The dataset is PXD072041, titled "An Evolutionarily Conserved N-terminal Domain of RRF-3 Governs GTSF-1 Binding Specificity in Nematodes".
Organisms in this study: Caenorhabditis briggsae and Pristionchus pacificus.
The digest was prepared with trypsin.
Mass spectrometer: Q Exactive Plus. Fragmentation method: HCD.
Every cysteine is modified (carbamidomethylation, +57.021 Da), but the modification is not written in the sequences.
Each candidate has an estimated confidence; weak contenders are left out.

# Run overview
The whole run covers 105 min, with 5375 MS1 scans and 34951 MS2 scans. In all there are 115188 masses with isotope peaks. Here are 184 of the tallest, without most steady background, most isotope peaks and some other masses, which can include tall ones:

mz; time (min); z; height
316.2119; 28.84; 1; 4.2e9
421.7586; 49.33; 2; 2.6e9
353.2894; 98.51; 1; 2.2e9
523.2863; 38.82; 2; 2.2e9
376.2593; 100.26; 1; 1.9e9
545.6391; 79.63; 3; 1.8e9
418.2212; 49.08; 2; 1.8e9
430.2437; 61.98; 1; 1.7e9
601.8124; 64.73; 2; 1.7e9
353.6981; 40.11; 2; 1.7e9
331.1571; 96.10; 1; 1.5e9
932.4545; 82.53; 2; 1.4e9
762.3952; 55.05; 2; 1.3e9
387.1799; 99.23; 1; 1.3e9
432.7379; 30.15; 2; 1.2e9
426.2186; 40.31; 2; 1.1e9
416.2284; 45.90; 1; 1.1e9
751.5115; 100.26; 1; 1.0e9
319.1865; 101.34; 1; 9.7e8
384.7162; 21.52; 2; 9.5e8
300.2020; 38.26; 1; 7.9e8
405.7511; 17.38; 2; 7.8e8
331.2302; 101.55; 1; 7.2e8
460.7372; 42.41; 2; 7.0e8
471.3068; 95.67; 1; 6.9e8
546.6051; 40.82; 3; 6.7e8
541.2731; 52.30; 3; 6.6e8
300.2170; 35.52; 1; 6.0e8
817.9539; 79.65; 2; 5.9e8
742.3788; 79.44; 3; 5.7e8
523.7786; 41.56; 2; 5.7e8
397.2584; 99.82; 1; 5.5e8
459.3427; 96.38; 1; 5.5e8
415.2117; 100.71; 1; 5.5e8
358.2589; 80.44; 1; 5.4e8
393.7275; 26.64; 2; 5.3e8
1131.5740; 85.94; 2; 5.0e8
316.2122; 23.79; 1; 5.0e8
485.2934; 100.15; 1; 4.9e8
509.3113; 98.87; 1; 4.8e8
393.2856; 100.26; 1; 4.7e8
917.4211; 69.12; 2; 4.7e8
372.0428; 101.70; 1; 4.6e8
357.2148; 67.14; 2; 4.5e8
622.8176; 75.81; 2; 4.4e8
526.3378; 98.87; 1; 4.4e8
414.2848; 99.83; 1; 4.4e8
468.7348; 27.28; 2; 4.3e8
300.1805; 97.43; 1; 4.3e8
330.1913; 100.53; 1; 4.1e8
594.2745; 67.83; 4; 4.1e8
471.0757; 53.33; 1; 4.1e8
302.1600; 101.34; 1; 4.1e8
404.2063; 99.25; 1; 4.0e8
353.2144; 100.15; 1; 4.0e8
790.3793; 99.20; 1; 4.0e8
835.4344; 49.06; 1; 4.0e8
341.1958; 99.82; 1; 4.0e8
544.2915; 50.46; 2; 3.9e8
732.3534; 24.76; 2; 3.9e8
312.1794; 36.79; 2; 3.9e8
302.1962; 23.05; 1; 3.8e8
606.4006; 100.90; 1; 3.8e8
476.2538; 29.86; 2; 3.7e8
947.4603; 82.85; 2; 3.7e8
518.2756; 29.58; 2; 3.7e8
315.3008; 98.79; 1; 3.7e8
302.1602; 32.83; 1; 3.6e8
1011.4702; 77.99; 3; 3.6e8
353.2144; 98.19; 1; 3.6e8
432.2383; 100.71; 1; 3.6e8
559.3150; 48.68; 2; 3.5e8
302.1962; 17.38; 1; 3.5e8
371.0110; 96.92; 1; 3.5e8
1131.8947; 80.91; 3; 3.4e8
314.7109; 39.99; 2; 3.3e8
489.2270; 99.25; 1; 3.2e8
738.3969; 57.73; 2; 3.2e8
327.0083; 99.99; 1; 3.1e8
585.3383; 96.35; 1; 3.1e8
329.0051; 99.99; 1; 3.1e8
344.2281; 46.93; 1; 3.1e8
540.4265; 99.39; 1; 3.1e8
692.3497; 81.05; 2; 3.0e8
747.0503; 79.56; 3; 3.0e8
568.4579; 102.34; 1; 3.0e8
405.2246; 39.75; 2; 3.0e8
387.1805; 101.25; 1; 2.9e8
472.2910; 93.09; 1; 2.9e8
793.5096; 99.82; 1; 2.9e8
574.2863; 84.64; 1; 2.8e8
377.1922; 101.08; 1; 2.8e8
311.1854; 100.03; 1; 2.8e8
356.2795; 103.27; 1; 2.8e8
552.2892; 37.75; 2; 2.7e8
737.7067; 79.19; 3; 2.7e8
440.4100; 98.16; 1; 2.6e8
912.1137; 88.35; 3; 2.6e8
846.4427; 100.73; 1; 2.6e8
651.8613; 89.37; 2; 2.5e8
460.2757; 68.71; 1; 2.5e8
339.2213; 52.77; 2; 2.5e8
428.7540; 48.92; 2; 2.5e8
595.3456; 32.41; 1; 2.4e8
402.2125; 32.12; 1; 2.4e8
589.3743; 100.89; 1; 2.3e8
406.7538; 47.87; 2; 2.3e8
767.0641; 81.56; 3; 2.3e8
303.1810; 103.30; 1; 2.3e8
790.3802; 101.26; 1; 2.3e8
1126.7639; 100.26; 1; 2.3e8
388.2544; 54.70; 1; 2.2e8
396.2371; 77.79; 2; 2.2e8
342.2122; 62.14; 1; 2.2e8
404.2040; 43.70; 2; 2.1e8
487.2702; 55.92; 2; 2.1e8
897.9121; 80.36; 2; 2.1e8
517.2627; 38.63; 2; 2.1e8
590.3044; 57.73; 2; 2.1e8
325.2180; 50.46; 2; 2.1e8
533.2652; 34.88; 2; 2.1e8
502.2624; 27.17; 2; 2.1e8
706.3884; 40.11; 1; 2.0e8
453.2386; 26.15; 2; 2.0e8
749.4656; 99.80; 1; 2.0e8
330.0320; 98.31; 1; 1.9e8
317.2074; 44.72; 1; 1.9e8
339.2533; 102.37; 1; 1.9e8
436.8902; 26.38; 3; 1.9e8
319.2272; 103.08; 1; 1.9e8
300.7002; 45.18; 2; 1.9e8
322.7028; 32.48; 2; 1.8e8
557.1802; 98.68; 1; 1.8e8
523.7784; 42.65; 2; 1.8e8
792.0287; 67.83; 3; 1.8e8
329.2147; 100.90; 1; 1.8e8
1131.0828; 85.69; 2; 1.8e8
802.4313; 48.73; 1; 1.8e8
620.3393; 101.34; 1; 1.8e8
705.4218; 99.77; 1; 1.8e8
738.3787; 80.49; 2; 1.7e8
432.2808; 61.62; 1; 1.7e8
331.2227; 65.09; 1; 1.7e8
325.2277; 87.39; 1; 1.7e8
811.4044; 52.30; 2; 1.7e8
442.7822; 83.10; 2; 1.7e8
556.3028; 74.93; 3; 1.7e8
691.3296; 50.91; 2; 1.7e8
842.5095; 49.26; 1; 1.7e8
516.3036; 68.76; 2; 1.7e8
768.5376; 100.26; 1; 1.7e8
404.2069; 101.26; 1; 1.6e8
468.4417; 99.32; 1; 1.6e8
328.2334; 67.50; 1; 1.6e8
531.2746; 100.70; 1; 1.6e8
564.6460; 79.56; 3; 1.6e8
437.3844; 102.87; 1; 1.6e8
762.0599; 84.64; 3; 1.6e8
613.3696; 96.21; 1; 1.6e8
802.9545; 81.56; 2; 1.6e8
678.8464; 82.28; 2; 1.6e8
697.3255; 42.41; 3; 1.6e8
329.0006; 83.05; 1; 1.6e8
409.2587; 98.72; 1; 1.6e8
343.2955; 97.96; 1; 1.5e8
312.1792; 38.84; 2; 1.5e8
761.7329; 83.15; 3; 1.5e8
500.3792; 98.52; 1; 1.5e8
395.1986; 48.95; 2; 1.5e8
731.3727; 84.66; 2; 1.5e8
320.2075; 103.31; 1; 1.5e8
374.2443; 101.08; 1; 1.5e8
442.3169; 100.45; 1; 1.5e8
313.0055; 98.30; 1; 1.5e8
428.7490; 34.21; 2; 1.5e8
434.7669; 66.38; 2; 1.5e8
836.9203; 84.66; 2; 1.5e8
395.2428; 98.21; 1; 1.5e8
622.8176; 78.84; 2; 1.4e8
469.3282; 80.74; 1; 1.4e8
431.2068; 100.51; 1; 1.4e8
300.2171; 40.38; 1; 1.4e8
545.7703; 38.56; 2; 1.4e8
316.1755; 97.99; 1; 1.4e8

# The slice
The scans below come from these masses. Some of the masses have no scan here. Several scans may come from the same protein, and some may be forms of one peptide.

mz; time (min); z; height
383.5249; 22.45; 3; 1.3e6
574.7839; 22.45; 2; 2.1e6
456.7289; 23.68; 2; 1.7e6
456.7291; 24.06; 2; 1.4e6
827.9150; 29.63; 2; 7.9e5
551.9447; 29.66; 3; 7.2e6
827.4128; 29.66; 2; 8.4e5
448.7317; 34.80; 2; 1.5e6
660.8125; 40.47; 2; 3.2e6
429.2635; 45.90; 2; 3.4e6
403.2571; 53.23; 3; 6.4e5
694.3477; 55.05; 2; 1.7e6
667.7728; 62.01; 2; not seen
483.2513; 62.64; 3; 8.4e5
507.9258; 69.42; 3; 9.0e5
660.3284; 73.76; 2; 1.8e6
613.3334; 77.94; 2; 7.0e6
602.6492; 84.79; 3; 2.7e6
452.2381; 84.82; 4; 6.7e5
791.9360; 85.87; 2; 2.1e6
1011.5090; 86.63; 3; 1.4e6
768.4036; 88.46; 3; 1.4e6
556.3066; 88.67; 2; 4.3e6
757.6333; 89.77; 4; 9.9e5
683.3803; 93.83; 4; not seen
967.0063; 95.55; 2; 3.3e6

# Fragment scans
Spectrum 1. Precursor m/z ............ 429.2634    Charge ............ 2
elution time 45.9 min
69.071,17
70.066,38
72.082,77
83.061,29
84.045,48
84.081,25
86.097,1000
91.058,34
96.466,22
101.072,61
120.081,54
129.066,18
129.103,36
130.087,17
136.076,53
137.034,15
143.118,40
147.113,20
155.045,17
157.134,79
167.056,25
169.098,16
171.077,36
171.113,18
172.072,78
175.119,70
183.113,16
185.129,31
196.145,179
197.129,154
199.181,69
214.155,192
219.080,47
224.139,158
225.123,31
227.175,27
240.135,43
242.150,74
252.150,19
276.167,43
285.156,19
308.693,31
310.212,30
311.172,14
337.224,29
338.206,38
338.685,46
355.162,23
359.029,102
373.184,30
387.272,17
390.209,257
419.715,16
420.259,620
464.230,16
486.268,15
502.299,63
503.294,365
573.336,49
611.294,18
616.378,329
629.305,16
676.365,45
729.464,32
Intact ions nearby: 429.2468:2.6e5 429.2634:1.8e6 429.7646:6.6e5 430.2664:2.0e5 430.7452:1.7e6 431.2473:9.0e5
Fragment annotation: imm L/I at 86.097; parent-H2O^2 at 420.259; y4 at 503.294; y5 at 616.378; y3 at 390.209; a2 at 214.155; b2-H2O at 224.139; b2 at 242.150; y1 at 175.119; internal-LI-CO at 199.181; a1 at 101.072; imm Q-NH3 at 84.045; y2 at 276.167; b3-NH3 at 338.206; y6 at 729.464; b2-NH3 at 225.123; y5^2 at 308.693; y3-NH3 at 373.184; b3-H2O at 337.224; internal-LI at 227.175; y4^2 at 252.150; y4-NH3 at 486.268
Match: QLIINTR
Confidence: 0.99
Source protein: Clathrin heavy chain (WBGene00272192, A0A2A6BAN3, Pristionchus pacificus)

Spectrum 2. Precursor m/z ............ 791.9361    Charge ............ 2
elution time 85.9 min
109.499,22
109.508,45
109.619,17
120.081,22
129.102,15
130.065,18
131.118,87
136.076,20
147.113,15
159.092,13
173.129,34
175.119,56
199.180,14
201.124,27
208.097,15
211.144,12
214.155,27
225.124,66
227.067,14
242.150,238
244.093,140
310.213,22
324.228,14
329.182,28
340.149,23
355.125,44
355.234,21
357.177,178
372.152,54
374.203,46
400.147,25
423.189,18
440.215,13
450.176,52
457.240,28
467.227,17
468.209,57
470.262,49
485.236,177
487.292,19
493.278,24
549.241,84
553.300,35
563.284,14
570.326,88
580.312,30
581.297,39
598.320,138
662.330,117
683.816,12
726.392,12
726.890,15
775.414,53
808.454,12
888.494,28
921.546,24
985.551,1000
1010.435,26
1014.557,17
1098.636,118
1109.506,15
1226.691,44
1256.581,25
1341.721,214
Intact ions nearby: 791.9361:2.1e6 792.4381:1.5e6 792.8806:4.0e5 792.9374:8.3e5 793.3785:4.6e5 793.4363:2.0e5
Fragment annotation: y8 at 985.551; b2 at 242.150; y11 at 1341.721; b3 at 357.177; b4 at 485.236; internal-QD at 244.093; b5 at 598.320; y9 at 1098.636; y5 at 662.330; a5 at 570.326; y4 at 549.241; b2-NH3 at 225.124; b4-NH3 at 468.209; y1 at 175.119; internal-QDQ at 372.152; y6 at 775.414; y3 at 450.176; y10 at 1226.691; b5-NH3 at 581.297; b5-H2O at 580.312; a4 at 457.240; a3 at 329.182; y7 at 888.494; a2 at 214.155; y8^2 at 493.278; b8 at 921.546; b3-NH3 at 340.149; b4-H2O at 467.227; y12-H2O^2 isotope at 726.890; internal-LPL at 324.228; y12-H2O^2 at 726.392; b7 at 808.454; internal-LP at 211.144
Match: LQDQLPLIIVCDR
Confidence: 0.99
Source protein: Clathrin heavy chain (WBGene00272192, A0A2A6BAN3, Pristionchus pacificus)

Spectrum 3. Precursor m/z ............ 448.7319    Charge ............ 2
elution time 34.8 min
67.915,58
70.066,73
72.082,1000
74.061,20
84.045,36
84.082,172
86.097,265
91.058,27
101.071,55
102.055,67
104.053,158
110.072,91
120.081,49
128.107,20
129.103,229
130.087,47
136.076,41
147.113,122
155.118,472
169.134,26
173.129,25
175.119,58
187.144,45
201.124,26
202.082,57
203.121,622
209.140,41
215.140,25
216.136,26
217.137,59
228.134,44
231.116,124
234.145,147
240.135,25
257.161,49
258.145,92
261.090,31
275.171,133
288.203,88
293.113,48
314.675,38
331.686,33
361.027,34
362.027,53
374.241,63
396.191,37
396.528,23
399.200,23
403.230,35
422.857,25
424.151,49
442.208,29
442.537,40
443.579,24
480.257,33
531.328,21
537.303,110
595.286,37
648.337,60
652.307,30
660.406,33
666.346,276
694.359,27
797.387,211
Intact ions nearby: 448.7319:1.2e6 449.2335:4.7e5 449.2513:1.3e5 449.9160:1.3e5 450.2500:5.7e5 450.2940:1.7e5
Fragment annotation: imm V at 72.082; a2 at 203.121; y5 at 666.346; y1-H2O at 129.103; y6 at 797.387; imm K-NH3 at 84.082; imm M at 104.053; y2 at 275.171; b2 at 231.116; y1 at 147.113; y4 at 537.303; y2-NH3 at 258.145; imm E at 102.055; y3 at 374.241; y5-H2O at 648.337; imm Q at 101.071; y2-H2O at 257.161; internal-MEY at 424.151; internal-EY at 293.113; y1-NH3 at 130.087; internal-VQ at 228.134; imm Y at 136.076; imm E-H2O at 84.045; internal-ME at 261.090; y6^2 at 399.200
Match: VMEYVQK
Confidence: 0.99
Source protein: Clathrin heavy chain (WBGene00272192, A0A2A6BAN3, Pristionchus pacificus)

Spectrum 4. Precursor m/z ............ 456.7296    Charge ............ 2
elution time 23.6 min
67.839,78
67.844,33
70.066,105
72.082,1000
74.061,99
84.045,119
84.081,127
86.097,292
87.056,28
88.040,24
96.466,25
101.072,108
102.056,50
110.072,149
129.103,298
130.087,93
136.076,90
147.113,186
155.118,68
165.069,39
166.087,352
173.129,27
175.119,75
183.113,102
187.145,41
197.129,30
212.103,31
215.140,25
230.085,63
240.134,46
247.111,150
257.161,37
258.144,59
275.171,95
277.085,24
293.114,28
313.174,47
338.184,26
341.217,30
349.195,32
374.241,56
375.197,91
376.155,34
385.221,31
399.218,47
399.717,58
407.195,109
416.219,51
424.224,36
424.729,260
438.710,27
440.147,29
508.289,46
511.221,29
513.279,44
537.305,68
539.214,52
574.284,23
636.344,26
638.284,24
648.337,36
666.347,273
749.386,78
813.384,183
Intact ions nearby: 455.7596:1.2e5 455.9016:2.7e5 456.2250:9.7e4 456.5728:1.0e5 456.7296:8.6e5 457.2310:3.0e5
Compared with scan 3, the neutral mass is about 16.00 Da heavier. Recurring here: that scan's y1, y2, y3, y4 and y5. Moved by the same mass, divided by the ion's charge: that scan's b2 to 247.111, y6 to 813.384, y6^2 to 407.195.
Fragment annotation: imm V at 72.082; y1-H2O at 129.103; y5 at 666.347; parent-CH4SO^2 at 424.729; y1 at 147.113; y6 at 813.384; b2 at 247.111; imm K-NH3 at 84.081; imm E-H2O at 84.045; y6^2 at 407.195; imm Q at 101.072; b2-CH4SO at 183.113; y2 at 275.171; y1-NH3 at 130.087; y6-CH4SO^2 at 375.197; imm Y at 136.076; y6-CH4SO at 749.386; y4 at 537.305; y2-NH3 at 258.144; y3 at 374.241; b4 at 539.214; imm E at 102.056; y2-H2O at 257.161; y5-H2O at 648.337; b3 at 376.155; internal-M(ox)EY at 440.147; a4 at 511.221; internal-EY at 293.114; b5 at 638.284; internal-M(ox)E at 277.085; b5-CH4SO at 574.284
Match: VM(ox)EYVQK
Confidence: 0.99
Source protein: Clathrin heavy chain (WBGene00272192, A0A2A6BAN3, Pristionchus pacificus)

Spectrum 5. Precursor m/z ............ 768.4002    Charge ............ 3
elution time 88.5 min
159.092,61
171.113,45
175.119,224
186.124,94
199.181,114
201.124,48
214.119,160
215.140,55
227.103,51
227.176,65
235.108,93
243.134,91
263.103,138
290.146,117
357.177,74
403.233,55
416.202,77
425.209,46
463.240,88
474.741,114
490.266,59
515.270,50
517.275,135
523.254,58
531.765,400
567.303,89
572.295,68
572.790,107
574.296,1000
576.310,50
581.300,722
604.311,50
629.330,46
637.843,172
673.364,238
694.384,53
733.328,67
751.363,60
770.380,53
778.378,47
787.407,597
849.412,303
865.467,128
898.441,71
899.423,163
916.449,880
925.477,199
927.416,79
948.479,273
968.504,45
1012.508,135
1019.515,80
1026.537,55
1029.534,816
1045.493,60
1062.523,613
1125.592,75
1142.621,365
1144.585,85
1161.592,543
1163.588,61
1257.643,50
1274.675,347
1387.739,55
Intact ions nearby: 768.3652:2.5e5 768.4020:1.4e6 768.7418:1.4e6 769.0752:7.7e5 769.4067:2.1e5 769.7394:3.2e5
Fragment annotation: y5 at 574.296; y8 at 916.449; y9 at 1029.534; b11^2 at 581.300; b10 at 1062.523; y7 at 787.407; b11 at 1161.592; b10^2 at 531.765; y10 at 1142.621; b12 at 1274.675; b8 at 849.412; b9 at 948.479; y6 at 673.364; y1 at 175.119; b12^2 at 637.843; y8-NH3 at 899.423; internal-VN at 214.119; internal-FD at 263.103; y4 at 517.275; y9-NH3 at 1012.508; b16^2 at 865.467; y2 at 290.146; b9^2 at 474.741; internal-LI-CO at 199.181; b11-NH3^2 at 572.790; internal-VN-CO at 186.124; internal-FD-CO at 235.108; internal-IE at 243.134; b8-H2O^2 at 416.202; y10-NH3 at 1125.592; internal-IEN at 357.177; y8-H2O at 898.441; b11-H2O^2 at 572.295; internal-LI at 227.176; b10-NH3 at 1045.493; b4 at 490.266; b10-NH3^2 at 523.254; y3 at 403.233; internal-IE-CO at 215.140; b13^2 at 694.384; y7-NH3 at 770.380; b12-NH3 at 1257.643; y9^2 at 515.270; b5 at 604.311; b7 at 778.378; b8^2 at 425.209; b12-NH3^2 at 629.330; internal-AV at 171.113
Match: KFDVNSSAVNVLIENVGNLDR
Confidence: 0.90
Source protein: Clathrin heavy chain (WBGene00272192, A0A2A6BAN3, Pristionchus pacificus)

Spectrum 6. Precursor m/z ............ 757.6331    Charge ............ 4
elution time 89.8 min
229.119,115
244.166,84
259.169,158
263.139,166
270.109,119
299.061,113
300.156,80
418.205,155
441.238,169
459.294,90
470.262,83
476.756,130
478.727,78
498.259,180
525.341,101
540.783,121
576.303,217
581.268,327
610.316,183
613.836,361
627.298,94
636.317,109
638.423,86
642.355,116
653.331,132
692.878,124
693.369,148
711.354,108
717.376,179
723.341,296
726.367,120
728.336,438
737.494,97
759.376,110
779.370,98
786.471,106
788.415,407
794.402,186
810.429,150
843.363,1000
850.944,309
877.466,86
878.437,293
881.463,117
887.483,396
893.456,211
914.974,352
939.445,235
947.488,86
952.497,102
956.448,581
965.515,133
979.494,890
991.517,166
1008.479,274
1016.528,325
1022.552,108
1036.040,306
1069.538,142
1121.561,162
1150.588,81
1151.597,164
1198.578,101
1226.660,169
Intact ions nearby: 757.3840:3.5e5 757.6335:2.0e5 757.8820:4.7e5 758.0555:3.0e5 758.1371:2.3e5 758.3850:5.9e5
Fragment annotation: y6 at 843.363; b18^2 at 979.494; y7 at 956.448; y5 at 728.336; b17^2 at 914.974; y4 at 581.268; b16^2 at 850.944; b19^2 at 1036.040; b15^2 at 794.402; b17^3 at 610.316; y3 at 418.205; y8 at 1069.538; b18^3 at 653.331; internal-ID at 229.119; y11-H2O^2 at 711.354; y9 at 1198.578; y7^2 at 478.727
Match: LAQM(ox)GGLHIVVHADELQELIDFYQDR picked at isotope +1
Confidence: 0.90
Source protein: Clathrin heavy chain (WBGene00272192, A0A2A6BAN3, Pristionchus pacificus)

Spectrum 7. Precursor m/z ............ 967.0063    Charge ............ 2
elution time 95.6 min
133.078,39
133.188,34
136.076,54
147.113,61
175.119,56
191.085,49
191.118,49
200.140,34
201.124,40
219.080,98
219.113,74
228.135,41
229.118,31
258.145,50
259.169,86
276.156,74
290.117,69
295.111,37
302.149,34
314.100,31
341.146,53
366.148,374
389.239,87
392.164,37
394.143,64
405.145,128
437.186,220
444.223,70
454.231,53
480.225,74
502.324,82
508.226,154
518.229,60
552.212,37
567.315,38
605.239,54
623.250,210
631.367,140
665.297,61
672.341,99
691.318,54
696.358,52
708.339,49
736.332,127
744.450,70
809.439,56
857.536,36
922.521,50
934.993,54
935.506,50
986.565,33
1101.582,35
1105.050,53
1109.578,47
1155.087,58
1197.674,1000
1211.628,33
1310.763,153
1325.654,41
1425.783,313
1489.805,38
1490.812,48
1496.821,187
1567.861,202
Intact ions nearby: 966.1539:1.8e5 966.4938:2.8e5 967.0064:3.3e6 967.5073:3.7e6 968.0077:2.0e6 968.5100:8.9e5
Fragment annotation: y10 at 1197.674; b3 at 366.148; y12 at 1425.783; b4 at 437.186; b6 at 623.250; y14 at 1567.861; y13 at 1496.821; b5 at 508.226; y11 at 1310.763; y5 at 631.367; internal-M(ox)AAD at 405.145; b7 at 736.332; b7-CH4SO at 672.341; internal-M(ox)A at 219.080; y3 at 389.239; y4 at 502.324; b2 at 219.113; y2 at 276.156; a5 at 480.225; y6 at 744.450; b5-CH4SO at 444.223; internal-M(ox)AA at 290.117; y1 at 147.113; b6-H2O at 605.239; internal-LPNE at 454.231; internal-PNE at 341.146; internal-PNELIE at 696.358; y2-H2O at 258.145; a7 at 708.339; internal-M(ox)A-CO at 191.085; a2 at 191.118; internal-DL-CO at 201.124; internal-PNELI at 567.315; internal-FM(ox) at 295.111; y7 at 857.536; b3-CH4SO at 302.149; internal-DL at 229.118
Match: AFM(ox)AADLPNELIELLEK
Confidence: 0.99
Source protein: Clathrin heavy chain (WBGene00272192, A0A2A6BAN3, Pristionchus pacificus)

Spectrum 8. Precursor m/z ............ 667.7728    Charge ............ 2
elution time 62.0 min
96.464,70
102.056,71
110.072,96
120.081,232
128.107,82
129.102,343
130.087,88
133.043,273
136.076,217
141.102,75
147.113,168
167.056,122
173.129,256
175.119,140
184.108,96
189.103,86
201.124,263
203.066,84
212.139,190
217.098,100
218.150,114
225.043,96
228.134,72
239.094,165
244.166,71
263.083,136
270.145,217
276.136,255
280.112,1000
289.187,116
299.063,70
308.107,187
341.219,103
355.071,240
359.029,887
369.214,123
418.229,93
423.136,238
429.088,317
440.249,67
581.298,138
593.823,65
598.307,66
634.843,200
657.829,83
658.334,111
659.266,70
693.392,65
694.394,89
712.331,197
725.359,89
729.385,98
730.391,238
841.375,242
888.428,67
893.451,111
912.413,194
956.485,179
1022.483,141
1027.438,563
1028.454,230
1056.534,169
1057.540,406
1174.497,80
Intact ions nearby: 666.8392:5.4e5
Fragment annotation: a2 at 280.112; y9 at 1027.438; y1-H2O at 129.102; a1 at 133.043; y2-NH3 at 201.124; y7 at 841.375; b3 at 423.136; imm F at 120.081; imm Y at 136.076; y6 at 712.331; y8 at 912.413; b2 at 308.107; y1 at 147.113; y5 at 581.298; y3 at 289.187; y2 at 218.150; y4 at 418.229; y1-NH3 at 130.087; imm E at 102.056; parent-NH3^2 at 659.266
Match: CFDAEMYEAAK
Confidence: 0.99
Source protein: Clathrin heavy chain (WBGene00272192, A0A2A6BAN3, Pristionchus pacificus)

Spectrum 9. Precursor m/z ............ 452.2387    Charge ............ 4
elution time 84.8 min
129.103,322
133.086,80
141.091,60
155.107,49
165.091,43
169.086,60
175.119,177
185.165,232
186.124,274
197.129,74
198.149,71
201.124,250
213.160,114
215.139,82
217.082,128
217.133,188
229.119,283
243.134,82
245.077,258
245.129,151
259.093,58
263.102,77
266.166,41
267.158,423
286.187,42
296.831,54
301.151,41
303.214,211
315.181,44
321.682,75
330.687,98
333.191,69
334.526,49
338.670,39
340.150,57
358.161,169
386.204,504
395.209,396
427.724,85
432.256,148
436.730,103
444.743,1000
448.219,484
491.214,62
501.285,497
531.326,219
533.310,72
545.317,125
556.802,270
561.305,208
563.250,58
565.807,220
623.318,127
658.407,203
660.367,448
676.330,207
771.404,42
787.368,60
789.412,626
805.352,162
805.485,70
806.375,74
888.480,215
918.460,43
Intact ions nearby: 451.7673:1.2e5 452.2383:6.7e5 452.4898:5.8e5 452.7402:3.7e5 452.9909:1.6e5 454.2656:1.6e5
Fragment annotation: y7^2 at 444.743; y6 at 789.412; y6-H2O^2 at 386.204; y8^2 at 501.285; b4 at 448.219; y5 at 660.367; y6^2 at 395.209; internal-DI at 229.119; b2 at 186.124; y9-H2O^2 at 556.802; internal-DE at 245.077; internal-DI-CO at 201.124; internal-LV-CO at 185.165; y9^2 at 565.807; y4 at 531.326; y7 at 888.480; y2 at 303.214; b5 at 561.305; b6 at 676.330; y1 at 175.119; internal-IDE at 358.161; y3 at 432.256; internal-DE-CO at 217.082; y10^2 at 623.318; internal-LV at 213.160; y5^2 at 330.687; internal-EL-CO at 215.139; internal-EL at 243.134; internal-FD at 263.102; y5-H2O^2 at 321.682; a5 at 533.310; b3 at 333.191; internal-FDID at 491.214; b7-H2O at 787.368; internal-EE at 259.093; internal-IDE-H2O at 340.150; y7^3 at 296.831; y8^3 at 334.526; b3-H2O at 315.181; b8 at 918.460; y2-NH3 at 286.187; y6-H2O at 771.404; y4^2 at 266.166; b6^2 at 338.670
Match: GKFDIDELVEEVEKR
Confidence: 0.99
Source protein: Clathrin heavy chain (WBGene00272192, A0A2A6BAN3, Pristionchus pacificus)

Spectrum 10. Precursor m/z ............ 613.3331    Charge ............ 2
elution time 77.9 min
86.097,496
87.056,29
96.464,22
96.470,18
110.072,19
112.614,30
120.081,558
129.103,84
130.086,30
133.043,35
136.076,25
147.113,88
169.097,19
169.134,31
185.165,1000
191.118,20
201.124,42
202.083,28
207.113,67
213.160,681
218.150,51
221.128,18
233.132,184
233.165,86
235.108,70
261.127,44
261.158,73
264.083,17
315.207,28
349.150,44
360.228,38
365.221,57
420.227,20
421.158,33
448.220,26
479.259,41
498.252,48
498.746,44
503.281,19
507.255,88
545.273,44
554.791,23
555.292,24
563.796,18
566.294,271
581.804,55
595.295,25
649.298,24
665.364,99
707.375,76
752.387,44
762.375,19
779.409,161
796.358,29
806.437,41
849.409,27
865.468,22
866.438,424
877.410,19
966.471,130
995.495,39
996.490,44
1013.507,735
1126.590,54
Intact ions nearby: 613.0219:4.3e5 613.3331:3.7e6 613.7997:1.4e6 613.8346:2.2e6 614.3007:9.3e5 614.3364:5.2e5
Fragment annotation: a2 at 185.165; y9 at 1013.507; b2 at 213.160; imm F at 120.081; imm L/I at 86.097; y8 at 866.438; y5 at 566.294; y7 at 779.409; y6 at 665.364; y9^2 at 507.255; y1 at 147.113; internal-LF-CO at 233.165; y1-H2O at 129.103; internal-LF at 261.158; internal-FS at 235.108; internal-FS-CO at 207.113; y3 at 365.221; y10 at 1126.590; y2 at 218.150; y9-H2O^2 at 498.252; y9-H2O isotope at 996.490; internal-FSN at 349.150; y9-NH3^2 at 498.746; y2-NH3 at 201.124; y4 at 479.259; y9-H2O at 995.495; b3 at 360.228; y1-NH3 at 130.086; imm N at 87.056; internal-SN at 202.083; y8-NH3 at 849.409; internal-FSNV at 448.220; y10-H2O^2 isotope at 555.292; y10-H2O^2 at 554.791; y7-NH3 at 762.375; y10^2 at 563.796
Match: VLFSNVSNFAK
Confidence: 0.99
Source protein: Clathrin heavy chain (WBGene00272192, A0A2A6BAN3, Pristionchus pacificus)

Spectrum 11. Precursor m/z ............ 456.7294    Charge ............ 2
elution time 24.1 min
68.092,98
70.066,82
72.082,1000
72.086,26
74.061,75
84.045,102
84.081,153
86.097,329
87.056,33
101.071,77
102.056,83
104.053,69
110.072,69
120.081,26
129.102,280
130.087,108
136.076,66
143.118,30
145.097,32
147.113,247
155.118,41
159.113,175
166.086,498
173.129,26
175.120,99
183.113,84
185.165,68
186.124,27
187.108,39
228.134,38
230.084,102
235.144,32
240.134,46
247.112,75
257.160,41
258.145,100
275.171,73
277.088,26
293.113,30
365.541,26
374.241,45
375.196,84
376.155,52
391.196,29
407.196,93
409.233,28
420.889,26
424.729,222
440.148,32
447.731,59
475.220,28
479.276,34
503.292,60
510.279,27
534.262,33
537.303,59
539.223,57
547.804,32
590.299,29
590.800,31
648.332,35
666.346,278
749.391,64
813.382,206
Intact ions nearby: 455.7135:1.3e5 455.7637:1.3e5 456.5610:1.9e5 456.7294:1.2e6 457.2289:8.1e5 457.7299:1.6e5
Same precursor as scan 4 and at about the same time. Shared peaks include that scan's b4, y1, y2, y3, y4, y5, y6 and y6^2.
Fragment annotation: imm V at 72.082; y1-H2O at 129.102; y5 at 666.346; y1 at 147.113; parent-CH4SO^2 at 424.729; y6 at 813.382; imm K-NH3 at 84.081; y1-NH3 at 130.087; imm E-H2O at 84.045; y2-NH3 at 258.145; y6^2 at 407.196; y6-CH4SO^2 at 375.196; b2-CH4SO at 183.113; imm E at 102.056; imm Q at 101.071; b2 at 247.112; y2 at 275.171; imm M at 104.053; imm Y at 136.076; y4 at 537.303; b4 at 539.223; b3 at 376.155; y3 at 374.241; y2-H2O at 257.160; internal-VQ at 228.134; y5-H2O at 648.332; internal-M(ox)EY at 440.148; internal-EY at 293.113; internal-YVQ at 391.196; b4-CH4SO at 475.220; internal-M(ox)E at 277.088
Match: VM(ox)EYVQK
Confidence: 0.99
Source protein: Clathrin heavy chain (WBGene00272192, A0A2A6BAN3, Pristionchus pacificus)

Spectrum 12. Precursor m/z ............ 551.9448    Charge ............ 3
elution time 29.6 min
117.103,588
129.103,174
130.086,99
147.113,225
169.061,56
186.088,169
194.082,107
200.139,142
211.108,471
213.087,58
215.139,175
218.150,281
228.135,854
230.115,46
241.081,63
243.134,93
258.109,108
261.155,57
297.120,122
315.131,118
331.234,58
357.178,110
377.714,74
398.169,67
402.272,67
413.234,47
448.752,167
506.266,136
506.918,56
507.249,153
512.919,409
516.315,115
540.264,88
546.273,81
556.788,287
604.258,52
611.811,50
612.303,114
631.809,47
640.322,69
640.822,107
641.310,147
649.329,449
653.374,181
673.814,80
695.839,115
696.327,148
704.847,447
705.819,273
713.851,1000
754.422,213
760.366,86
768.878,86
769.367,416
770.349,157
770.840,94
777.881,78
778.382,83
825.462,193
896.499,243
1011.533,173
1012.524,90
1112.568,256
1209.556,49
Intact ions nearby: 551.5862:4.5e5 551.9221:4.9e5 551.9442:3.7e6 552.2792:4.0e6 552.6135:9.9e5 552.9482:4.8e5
Fragment annotation: y14^2 at 713.851; b2 at 228.135; b2-NH3 at 211.108; y13^2 at 649.329; y14-H2O^2 at 704.847; y15-NH3^2 at 769.367; y11^2 at 556.788; y2 at 218.150; y11 at 1112.568; y9 at 896.499; y1 at 147.113; y7 at 754.422; y8 at 825.462; y6 at 653.374; y1-H2O at 129.103; y10 at 1011.533; internal-GQ at 186.088; y9^2 at 448.752; a2 at 200.139; y10^2 at 506.266; internal-QEG-H2O at 297.120; internal-QEG at 315.131; y5 at 516.315; y12-NH3^2 at 612.303; b3 at 357.178; internal-QE at 258.109; y13-NH3^2 at 640.822; y1-NH3 at 130.086; y15-H2O^2 at 768.878; y15^2 isotope at 778.382; parent-NH3^3 at 546.273; y15^2 at 777.881; y7^2 at 377.714; y13-H2O^2 at 640.322; y4 at 402.272; y3 at 331.234; y12-H2O^2 at 611.811; y8^2 at 413.234; internal-QT at 230.115
Match: VQEGQTDAATHNALAK
Confidence: 0.99
Source protein: Clathrin heavy chain (WBGene00272192, A0A2A6BAN3, Pristionchus pacificus)

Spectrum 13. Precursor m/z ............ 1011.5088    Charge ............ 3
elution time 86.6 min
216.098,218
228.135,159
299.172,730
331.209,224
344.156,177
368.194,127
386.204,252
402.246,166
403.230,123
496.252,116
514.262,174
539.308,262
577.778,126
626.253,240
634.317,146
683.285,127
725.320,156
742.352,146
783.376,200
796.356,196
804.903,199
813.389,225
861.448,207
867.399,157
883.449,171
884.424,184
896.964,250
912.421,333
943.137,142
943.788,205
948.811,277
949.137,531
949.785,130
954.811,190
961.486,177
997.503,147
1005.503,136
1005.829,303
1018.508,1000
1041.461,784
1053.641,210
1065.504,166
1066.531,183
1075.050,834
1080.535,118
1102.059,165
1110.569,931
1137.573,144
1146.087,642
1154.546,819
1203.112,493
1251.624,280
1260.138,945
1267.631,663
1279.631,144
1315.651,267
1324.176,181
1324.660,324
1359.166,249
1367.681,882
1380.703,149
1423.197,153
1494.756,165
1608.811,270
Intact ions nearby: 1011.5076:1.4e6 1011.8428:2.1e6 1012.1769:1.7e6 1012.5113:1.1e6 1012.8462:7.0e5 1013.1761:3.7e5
Fragment annotation: y18^2 at 1018.508; y23^2 at 1260.138; y20^2 at 1110.569; y25^2 at 1367.681; y19^2 at 1075.050; y10 at 1154.546; y9 at 1041.461; b3 at 299.172; y11 at 1267.631; y21^2 at 1146.087; y22^2 at 1203.112; y8 at 912.421; parent-NH3^3 at 1005.829; y23-NH3^2 at 1251.624; y14 at 1608.811; y24-NH3^2 at 1315.651; y5 at 539.308; b4 at 386.204; y16^2 at 896.964; y25-NH3^2 at 1359.166; b8 at 813.389; y3 at 331.209; internal-QS at 216.098; y15^2 at 861.448; y7 at 783.376; y14^2 at 804.903; b8-NH3 at 796.356; y26^3 at 954.811; b9 at 884.424; y19-NH3^2 at 1066.531; internal-QSQ at 344.156; y17^2 at 961.486; b5 at 514.262; y4 at 402.246; y20-NH3^2 at 1102.059; y13 at 1494.756; internal-VQ at 228.135; b9-NH3 at 867.399; b7-NH3 at 725.320; y26-NH3^2 at 1423.197; y12 at 1380.703; b10 at 997.503; b7 at 742.352; y11^2 at 634.317; y21-NH3^2 at 1137.573; parent-H2O^3 at 1005.503; b4-H2O at 368.194; y10^2 at 577.778; b5-H2O at 496.252
Match: AVQSQNNAAINEALNNLLIEEEDHAGVR
Confidence: 0.99
Source protein: Clathrin heavy chain (WBGene00272192, A0A2A6BAN3, Pristionchus pacificus)

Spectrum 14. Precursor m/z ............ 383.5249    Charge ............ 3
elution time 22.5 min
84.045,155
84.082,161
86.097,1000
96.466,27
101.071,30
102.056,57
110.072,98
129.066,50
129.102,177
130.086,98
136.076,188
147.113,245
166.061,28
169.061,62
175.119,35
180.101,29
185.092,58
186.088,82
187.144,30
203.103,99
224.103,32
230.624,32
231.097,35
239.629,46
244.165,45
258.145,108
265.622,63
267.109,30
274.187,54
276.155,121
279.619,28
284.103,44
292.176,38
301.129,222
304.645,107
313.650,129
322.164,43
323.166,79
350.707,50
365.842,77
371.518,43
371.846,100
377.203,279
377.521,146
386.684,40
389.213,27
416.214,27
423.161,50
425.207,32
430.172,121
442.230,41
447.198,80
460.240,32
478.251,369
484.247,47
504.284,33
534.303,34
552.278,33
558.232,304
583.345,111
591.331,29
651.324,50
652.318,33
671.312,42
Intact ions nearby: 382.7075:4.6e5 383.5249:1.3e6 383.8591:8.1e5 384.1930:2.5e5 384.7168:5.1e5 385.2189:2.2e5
Fragment annotation: imm L/I at 86.097; y4 at 478.251; b4 at 558.232; y3 at 377.203; y1 at 147.113; b2 at 301.129; imm Y at 136.076; y1-H2O at 129.102; imm K-NH3 at 84.082; imm E-H2O at 84.045; parent-H2O^3 at 377.521; b3 at 430.172; y2 at 276.155; y2-H2O at 258.145; internal-TT at 203.103; y1-NH3 at 130.086; imm H at 110.072; internal-TT-H2O at 185.092; imm E at 102.056; y8-H2O^2 at 484.247; y4^2 at 239.629; b5 at 671.312; b6^2 at 386.684; internal-TE at 231.097; y4-H2O at 460.240; y4-H2O^2 at 230.624; internal-HE at 267.109; imm Q at 101.071; y3-H2O^2 at 180.101; y5 at 591.331; b4^2 at 279.619
Match: YHEQLTTEK
Confidence: 0.99
Source protein: Clathrin heavy chain (WBGene00272192, A0A2A6BAN3, Pristionchus pacificus)

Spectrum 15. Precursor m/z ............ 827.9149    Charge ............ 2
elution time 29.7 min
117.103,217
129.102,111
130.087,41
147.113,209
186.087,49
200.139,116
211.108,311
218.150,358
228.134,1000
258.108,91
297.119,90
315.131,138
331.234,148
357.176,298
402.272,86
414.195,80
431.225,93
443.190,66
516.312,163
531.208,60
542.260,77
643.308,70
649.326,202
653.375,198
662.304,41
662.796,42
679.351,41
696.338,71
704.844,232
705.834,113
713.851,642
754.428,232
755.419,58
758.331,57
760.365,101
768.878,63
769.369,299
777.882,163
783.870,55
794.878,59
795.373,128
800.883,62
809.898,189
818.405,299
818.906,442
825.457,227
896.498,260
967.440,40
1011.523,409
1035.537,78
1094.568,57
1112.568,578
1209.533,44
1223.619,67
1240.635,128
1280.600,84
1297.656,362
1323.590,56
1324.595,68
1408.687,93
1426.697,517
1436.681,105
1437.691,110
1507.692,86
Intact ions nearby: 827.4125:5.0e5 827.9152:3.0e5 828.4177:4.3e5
Fragment annotation: b2 at 228.134; y14^2 at 713.851; y11 at 1112.568; y14 at 1426.697; parent-NH3^2 at 818.906; y10 at 1011.523; y13 at 1297.656; y2 at 218.150; b2-NH3 at 211.108; parent-H2O^2 at 818.405; y15-NH3^2 at 769.369; b3 at 357.176; y9 at 896.498; y14-H2O^2 at 704.844; y7 at 754.428; y8 at 825.457; y1 at 147.113; y13^2 at 649.326; y6 at 653.375; y5 at 516.312; y15^2 at 777.882; y3 at 331.234; internal-QEG at 315.131; y12 at 1240.635; a2 at 200.139; y1-H2O at 129.102; b14 isotope at 1437.691; b14 at 1436.681; y14-H2O at 1408.687; internal-QE at 258.108; internal-QEG-H2O at 297.119; y4 at 402.272; b15 at 1507.692; b4 at 414.195; b5 at 542.260; b6 at 643.308; b13 isotope at 1324.595; y12-NH3 at 1223.619; internal-QEGQ at 443.190; y15-H2O^2 at 768.878; y11-H2O at 1094.568; b7 at 758.331; b13 at 1323.590; internal-GQ at 186.087; b13^2 at 662.304; y1-NH3 at 130.087
Match: VQEGQTDAATHNALAK picked at isotope +1
Confidence: 0.99
Source protein: Clathrin heavy chain (WBGene00272192, A0A2A6BAN3, Pristionchus pacificus)

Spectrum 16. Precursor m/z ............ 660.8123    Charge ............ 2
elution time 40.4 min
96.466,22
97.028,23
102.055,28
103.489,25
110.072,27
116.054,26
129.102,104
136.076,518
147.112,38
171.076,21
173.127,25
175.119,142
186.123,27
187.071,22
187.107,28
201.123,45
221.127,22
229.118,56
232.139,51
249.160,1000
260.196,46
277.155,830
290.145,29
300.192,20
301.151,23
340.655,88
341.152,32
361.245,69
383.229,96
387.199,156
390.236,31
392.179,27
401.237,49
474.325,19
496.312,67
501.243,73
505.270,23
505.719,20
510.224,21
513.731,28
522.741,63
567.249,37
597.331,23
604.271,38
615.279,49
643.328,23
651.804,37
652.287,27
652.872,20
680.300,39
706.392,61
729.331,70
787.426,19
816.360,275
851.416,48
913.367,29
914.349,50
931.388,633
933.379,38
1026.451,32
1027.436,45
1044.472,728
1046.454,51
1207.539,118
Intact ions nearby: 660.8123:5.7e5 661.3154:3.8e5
Fragment annotation: a2 at 249.160; b2 at 277.155; y9 at 1044.472; y8 at 931.388; imm Y at 136.076; y7 at 816.360; y3 at 387.199; y1 at 175.119; y10 at 1207.539; y4 at 501.243; y6 at 729.331; y9^2 at 522.741; internal-ID at 229.118; y5 at 615.279; y9-NH3 at 1027.436; internal-ID-CO at 201.123; y10^2 at 604.271; parent-H2O^2 at 651.804; y9-H2O at 1026.451; b3 at 390.236; y2 at 290.145; y8-H2O at 913.367; y9-H2O^2 at 513.731; internal-YID at 392.179; b4 at 505.270
Match: IYIDSNNNPDR
Confidence: 0.99
Source protein: Clathrin heavy chain (WBGene00272192, A0A2A6BAN3, Pristionchus pacificus)

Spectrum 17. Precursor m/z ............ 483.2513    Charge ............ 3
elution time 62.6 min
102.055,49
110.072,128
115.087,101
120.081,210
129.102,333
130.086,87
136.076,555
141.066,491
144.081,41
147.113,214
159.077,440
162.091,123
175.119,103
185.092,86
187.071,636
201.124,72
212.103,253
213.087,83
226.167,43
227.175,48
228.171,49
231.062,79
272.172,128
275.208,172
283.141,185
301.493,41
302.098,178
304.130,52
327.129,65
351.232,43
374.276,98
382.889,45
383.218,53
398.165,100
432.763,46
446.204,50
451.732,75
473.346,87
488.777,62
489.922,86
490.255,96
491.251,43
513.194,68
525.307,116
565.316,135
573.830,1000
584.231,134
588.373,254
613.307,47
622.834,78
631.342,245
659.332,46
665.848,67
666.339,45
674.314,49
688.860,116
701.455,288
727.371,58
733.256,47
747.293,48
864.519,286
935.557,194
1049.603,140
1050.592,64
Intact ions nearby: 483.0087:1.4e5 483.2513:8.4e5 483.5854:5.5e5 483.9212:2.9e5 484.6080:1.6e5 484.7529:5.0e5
Fragment annotation: y10^2 at 573.830; b2 at 187.071; imm Y at 136.076; a2 at 159.077; y1-H2O at 129.102; y6 at 701.455; y7 at 864.519; y5 at 588.373; internal-PN at 212.103; y11^2 at 631.342; y1 at 147.113; y8 at 935.557; internal-PNA at 283.141; b3 at 302.098; y2 at 275.208; y9 at 1049.603; y10-NH3^2 at 565.316; b6 at 584.231; y12^2 at 688.860; y9^2 at 525.307; internal-DPNA at 398.165; y3 at 374.276; y1-NH3 at 130.086; y4 at 473.346; internal-DP-CO at 185.092; internal-DP at 213.087; internal-DD at 231.062; y11-NH3^2 at 622.834; b5 at 513.194; internal-DPN at 327.129; internal-PNAY at 446.204; internal-PNAYLD at 674.314; internal-VK at 228.171; b7 at 747.293; y7^2 at 432.763; y10^3 at 382.889; y6^2 at 351.232; internal-YLDV at 491.251
Match: ADDPNAYLDVVKK
Confidence: 0.99
Source protein: Clathrin heavy chain (WBGene00272192, A0A2A6BAN3, Pristionchus pacificus)

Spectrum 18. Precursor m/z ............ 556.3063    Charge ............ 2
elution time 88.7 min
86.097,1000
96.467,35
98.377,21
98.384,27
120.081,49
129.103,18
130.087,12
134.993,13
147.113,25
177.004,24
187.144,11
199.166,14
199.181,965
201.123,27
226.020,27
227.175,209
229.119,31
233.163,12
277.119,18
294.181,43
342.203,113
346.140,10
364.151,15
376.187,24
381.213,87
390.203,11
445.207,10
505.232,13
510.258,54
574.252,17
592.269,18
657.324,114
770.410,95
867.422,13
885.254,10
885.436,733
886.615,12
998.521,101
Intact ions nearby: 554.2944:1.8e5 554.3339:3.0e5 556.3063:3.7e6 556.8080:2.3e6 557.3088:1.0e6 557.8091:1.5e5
Fragment annotation: imm L/I at 86.097; a2 at 199.181; y7 at 885.436; b2 at 227.175; y5 at 657.324; b3 at 342.203; y8 at 998.521; y6 at 770.410; y3 at 381.213; y4 at 510.258; imm F at 120.081; y2 at 294.181; internal-ID at 229.119; internal-ID-CO at 201.123; y1 at 147.113; internal-DLF at 376.187; y1-H2O at 129.103; internal-FE at 277.119; internal-FES at 364.151; y7-H2O at 867.422; internal-DLFE at 505.232; y1-NH3 at 130.087; internal-LFE at 390.203; internal-FES-H2O at 346.140
Match: LIDLFESFK
Confidence: 0.99
Source protein: Clathrin heavy chain (WBGene00272192, A0A2A6BAN3, Pristionchus pacificus)

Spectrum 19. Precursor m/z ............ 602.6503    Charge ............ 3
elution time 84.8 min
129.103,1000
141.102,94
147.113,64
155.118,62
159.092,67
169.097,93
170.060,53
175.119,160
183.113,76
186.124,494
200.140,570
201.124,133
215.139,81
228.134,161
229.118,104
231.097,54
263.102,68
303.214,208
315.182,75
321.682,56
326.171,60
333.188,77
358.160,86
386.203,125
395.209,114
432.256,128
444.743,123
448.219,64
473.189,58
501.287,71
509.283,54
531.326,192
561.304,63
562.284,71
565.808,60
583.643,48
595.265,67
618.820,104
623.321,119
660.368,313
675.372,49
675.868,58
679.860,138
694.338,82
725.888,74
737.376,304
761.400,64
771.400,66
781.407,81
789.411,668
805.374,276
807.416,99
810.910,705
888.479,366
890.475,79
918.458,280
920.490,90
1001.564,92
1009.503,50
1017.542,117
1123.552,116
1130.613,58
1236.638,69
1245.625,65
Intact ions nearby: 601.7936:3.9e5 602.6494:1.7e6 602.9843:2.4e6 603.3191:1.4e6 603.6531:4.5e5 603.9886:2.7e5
Same neutral mass as scan 9, in a different charge state and at about the same time. Recurring here: scan 9's y5, y6, y6^2, y7, y7^2, y8^2, y9^2 and y10^2.
Fragment annotation: y13^2 at 810.910; y6 at 789.411; b2 at 186.124; y7 at 888.479; y5 at 660.368; y12^2 at 737.376; b8 at 918.458; b7 at 805.374; y2 at 303.214; y4 at 531.326; y1 at 175.119; y11^2 at 679.860; internal-DI-CO at 201.124; y3 at 432.256; y6-H2O^2 at 386.203; y7^2 at 444.743; y10^2 at 623.321; y6^2 at 395.209; internal-DI at 229.118; b2-NH3 at 169.097; y8 at 1001.564; internal-IDE at 358.160; b3-H2O at 315.182; y8^2 at 501.287; internal-FD at 263.102; y6-H2O at 771.400; y10 at 1245.625; b4 at 448.219; b5 at 561.304; y9^2 at 565.808; y9 at 1130.613; internal-DIDE at 473.189; y5-H2O^2 at 321.682; y14^3 at 583.643
Match: GKFDIDELVEEVEKR
Confidence: 0.99
Source protein: Clathrin heavy chain (WBGene00272192, A0A2A6BAN3, Pristionchus pacificus)

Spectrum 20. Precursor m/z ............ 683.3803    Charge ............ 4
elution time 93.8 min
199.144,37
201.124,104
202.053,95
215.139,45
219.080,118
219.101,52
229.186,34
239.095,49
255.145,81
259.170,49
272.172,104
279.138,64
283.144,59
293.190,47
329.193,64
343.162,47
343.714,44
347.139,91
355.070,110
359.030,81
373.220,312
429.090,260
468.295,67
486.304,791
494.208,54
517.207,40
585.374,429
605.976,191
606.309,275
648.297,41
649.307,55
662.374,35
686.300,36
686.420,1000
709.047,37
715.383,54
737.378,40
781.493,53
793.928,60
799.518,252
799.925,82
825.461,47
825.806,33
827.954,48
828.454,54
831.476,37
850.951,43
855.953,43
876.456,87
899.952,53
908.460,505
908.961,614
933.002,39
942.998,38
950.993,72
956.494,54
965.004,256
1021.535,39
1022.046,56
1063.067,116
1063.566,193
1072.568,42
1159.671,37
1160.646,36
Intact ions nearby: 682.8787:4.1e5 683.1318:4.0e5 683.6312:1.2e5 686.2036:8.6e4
Fragment annotation: y6 at 686.420; y4 at 486.304; b15^2 isotope at 908.961; b15^2 at 908.460; y5 at 585.374; y3 at 373.220; b15^3 isotope at 606.309; b16^2 at 965.004; b18-H2O^2 isotope at 1063.566; b15^3 at 605.976; b2 at 219.080; b18-H2O^2 at 1063.067; y2 at 272.172; internal-TV at 201.124; b3 at 347.139; y2-NH3 at 255.145; y4-H2O at 468.295; b13^2 at 793.928; b16-NH3^2 at 956.494; b4 at 494.208; y7-H2O at 781.493; b15-NH3^2 at 899.952; y5^2 at 293.190; internal-LND at 343.162; internal-LT at 215.139; y6^2 at 343.714; b14^2 at 850.951; b12^2 at 737.378; b17^2 at 1021.535
Match: AM(ox)QFYLDHKPLLLNDLLTVLTPR picked at isotope +3
Confidence: 0.99
Source protein: Clathrin heavy chain (WBGene00272192, A0A2A6BAN3, Pristionchus pacificus)

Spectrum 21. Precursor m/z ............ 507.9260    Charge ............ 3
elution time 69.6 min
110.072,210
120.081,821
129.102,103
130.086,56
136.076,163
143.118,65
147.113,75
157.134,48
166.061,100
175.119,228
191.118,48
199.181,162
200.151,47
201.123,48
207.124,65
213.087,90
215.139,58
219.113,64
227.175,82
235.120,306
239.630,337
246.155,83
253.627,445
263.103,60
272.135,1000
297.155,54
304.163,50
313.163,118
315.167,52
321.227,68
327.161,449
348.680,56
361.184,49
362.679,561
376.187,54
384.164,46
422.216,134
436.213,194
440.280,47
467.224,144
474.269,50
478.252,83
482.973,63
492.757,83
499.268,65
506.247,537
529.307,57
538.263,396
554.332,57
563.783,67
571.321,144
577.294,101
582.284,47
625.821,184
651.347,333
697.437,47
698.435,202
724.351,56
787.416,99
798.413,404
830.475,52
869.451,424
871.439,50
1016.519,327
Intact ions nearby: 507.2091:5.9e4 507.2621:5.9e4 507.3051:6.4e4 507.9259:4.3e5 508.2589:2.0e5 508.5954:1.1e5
Fragment annotation: b2 at 272.135; imm F at 120.081; b6^2 at 362.679; b4 at 506.247; b5^2 at 327.161; b4^2 at 253.627; y7 at 869.451; y6 at 798.413; y4 at 538.263; y5 at 651.347; y8 at 1016.519; internal-PH at 235.120; y1 at 175.119; imm H at 110.072; b7^2 at 436.213; y10^2 at 625.821; imm Y at 136.076; y3 at 467.224; y9^2 at 577.294; internal-DP at 213.087; a4 at 478.252; b8^2 at 492.757; internal-PH-CO at 207.124; internal-FA at 219.113; b6 at 724.351; y2 at 304.163; internal-FA-CO at 191.118
Match: RDPHFAFLAYER
Confidence: 0.99
Source protein: Clathrin heavy chain (WBGene00272192, A0A2A6BAN3, Pristionchus pacificus)

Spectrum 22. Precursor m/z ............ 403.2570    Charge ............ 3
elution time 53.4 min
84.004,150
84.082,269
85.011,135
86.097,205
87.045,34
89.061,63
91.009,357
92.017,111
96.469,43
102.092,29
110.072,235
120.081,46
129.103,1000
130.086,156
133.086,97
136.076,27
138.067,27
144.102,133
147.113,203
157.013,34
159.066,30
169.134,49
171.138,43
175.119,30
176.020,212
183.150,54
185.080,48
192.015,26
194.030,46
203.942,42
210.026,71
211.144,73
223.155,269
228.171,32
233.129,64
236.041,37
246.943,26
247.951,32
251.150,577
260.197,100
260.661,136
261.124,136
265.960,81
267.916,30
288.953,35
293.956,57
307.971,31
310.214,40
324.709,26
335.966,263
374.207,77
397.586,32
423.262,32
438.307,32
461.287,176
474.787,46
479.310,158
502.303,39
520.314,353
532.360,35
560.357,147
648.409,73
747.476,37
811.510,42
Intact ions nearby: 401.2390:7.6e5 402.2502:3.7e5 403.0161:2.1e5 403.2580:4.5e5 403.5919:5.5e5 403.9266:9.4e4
Fragment annotation: y1-H2O at 129.103; b2 at 251.150; y4 at 520.314; imm K-NH3 at 84.082; a2 at 223.155; imm H at 110.072; imm L/I at 86.097; y1 at 147.113; b4 at 461.287; y8^2 at 479.310; y1-NH3 at 130.086; b5 at 560.357; y4^2 at 260.661; internal-PY at 261.124; y2 at 260.197; internal-PYL at 374.207; y5 at 648.409; internal-LP at 211.144; internal-PY-CO at 233.129; internal-LP-CO at 183.150; b8^2 at 474.787; internal-PLV at 310.214; y4-H2O at 502.303; y6 at 747.476; a5 at 532.360; parent-NH3^3 at 397.586; internal-PLVK at 438.307; y3 at 423.262; internal-VK at 228.171; imm Y at 136.076; y5^2 at 324.709
Match: HLPLVKPYLK
Confidence: 0.99
Source protein: Clathrin heavy chain (WBGene00272192, A0A2A6BAN3, Pristionchus pacificus)

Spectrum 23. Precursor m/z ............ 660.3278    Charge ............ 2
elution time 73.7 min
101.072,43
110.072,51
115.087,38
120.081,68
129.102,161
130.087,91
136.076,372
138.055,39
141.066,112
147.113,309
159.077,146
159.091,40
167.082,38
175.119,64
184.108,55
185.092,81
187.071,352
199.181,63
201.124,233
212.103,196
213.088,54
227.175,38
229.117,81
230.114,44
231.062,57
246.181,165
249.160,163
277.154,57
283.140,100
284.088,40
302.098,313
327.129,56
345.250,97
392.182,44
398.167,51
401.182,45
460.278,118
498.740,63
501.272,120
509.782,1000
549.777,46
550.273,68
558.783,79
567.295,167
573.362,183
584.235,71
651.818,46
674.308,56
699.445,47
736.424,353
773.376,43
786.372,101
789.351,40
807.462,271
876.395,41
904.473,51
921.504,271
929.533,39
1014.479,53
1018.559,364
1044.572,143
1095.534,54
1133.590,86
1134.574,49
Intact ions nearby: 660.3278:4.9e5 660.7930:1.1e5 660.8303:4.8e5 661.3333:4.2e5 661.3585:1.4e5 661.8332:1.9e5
Compared with scan 17, the neutral mass is about 128.09 Da lighter. The peaks in common include scan 17's b2, b3, b6 and y1. Shifted by that mass: scan 17's y3 to 246.181 (y2 here), y4 to 345.250 (y3 here), y5 to 460.278 (y4 here), y6 to 573.362 (y5 here), y7 to 736.424 (y6 here).
Fragment annotation: y9^2 at 509.782; imm Y at 136.076; y9 at 1018.559; y6 at 736.424; b2 at 187.071; b3 at 302.098; y1 at 147.113; y7 at 807.462; y8 at 921.504; internal-LD-CO at 201.124; internal-PN at 212.103; y5 at 573.362; y10^2 at 567.295; y2 at 246.181; internal-YL-CO at 249.160; y1-H2O at 129.102; a2 at 159.077; y9-NH3^2 at 501.272; y4 at 460.278; internal-PNA at 283.140; y3 at 345.250; y1-NH3 at 130.087; y10 at 1133.590; internal-DP-CO at 185.092; internal-LD at 229.117; y10-NH3^2 at 558.783; b6 at 584.235; internal-YL at 277.154; internal-DD at 231.062; internal-DPN at 327.129; internal-PN-CO at 184.108; internal-DP at 213.088; internal-DPNA at 398.167; y8-NH3 at 904.473; parent-NH3^2 at 651.818; internal-YLD at 392.182; b3-H2O at 284.088
Match: ADDPNAYLDVVK
Confidence: 0.99
Source protein: Clathrin heavy chain (WBGene00272192, A0A2A6BAN3, Pristionchus pacificus)

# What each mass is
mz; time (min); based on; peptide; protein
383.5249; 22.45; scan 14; YHEQLTTEK; Clathrin heavy chain (A0A2A6BAN3)
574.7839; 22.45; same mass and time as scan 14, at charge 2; YHEQLTTEK; Clathrin heavy chain (A0A2A6BAN3)
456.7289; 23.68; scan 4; VM(ox)EYVQK; Clathrin heavy chain (A0A2A6BAN3)
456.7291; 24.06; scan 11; VM(ox)EYVQK; Clathrin heavy chain (A0A2A6BAN3)
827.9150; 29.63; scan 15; VQEGQTDAATHNALAK picked at isotope +1; Clathrin heavy chain (A0A2A6BAN3)
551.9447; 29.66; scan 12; VQEGQTDAATHNALAK; Clathrin heavy chain (A0A2A6BAN3)
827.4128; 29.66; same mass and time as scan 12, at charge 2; VQEGQTDAATHNALAK; Clathrin heavy chain (A0A2A6BAN3)
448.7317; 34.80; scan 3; VMEYVQK; Clathrin heavy chain (A0A2A6BAN3)
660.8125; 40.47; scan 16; IYIDSNNNPDR; Clathrin heavy chain (A0A2A6BAN3)
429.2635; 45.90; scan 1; QLIINTR; Clathrin heavy chain (A0A2A6BAN3)
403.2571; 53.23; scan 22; HLPLVKPYLK; Clathrin heavy chain (A0A2A6BAN3)
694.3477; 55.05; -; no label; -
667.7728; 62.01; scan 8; CFDAEMYEAAK; Clathrin heavy chain (A0A2A6BAN3)
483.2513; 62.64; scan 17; ADDPNAYLDVVKK; Clathrin heavy chain (A0A2A6BAN3)
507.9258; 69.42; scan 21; RDPHFAFLAYER; Clathrin heavy chain (A0A2A6BAN3)
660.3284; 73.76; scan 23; ADDPNAYLDVVK; Clathrin heavy chain (A0A2A6BAN3)
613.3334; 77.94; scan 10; VLFSNVSNFAK; Clathrin heavy chain (A0A2A6BAN3)
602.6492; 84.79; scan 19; GKFDIDELVEEVEKR; Clathrin heavy chain (A0A2A6BAN3)
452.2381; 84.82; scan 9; GKFDIDELVEEVEKR; Clathrin heavy chain (A0A2A6BAN3)
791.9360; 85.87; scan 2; LQDQLPLIIVCDR; Clathrin heavy chain (A0A2A6BAN3)
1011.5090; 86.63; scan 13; AVQSQNNAAINEALNNLLIEEEDHAGVR; Clathrin heavy chain (A0A2A6BAN3)
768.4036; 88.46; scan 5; KFDVNSSAVNVLIENVGNLDR; Clathrin heavy chain (A0A2A6BAN3)
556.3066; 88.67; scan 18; LIDLFESFK; Clathrin heavy chain (A0A2A6BAN3)
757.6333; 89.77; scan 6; LAQM(ox)GGLHIVVHADELQELIDFYQDR picked at isotope +1; Clathrin heavy chain (A0A2A6BAN3)
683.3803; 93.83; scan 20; AM(ox)QFYLDHKPLLLNDLLTVLTPR picked at isotope +3; Clathrin heavy chain (A0A2A6BAN3)
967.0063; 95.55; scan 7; AFM(ox)AADLPNELIELLEK; Clathrin heavy chain (A0A2A6BAN3)

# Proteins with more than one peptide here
- Scans 1, 2, 3, 4, 5, 6, 7, 8, 9, 10, 11, 12, 13, 14, 15, 16, 17, 18, 19, 20, 21, 22 and 23: 19 peptides of Clathrin heavy chain (WBGene00272192, A0A2A6BAN3, Pristionchus pacificus). These scans cover residues 689-706, 768-780, 831-852, 866-892, 912-923, 994-1010, 1040-1046, 1074-1094, 1131-1143, 1205-1226, 1268-1293, 1407-1429 and 1444-1481 of its 1681 residues.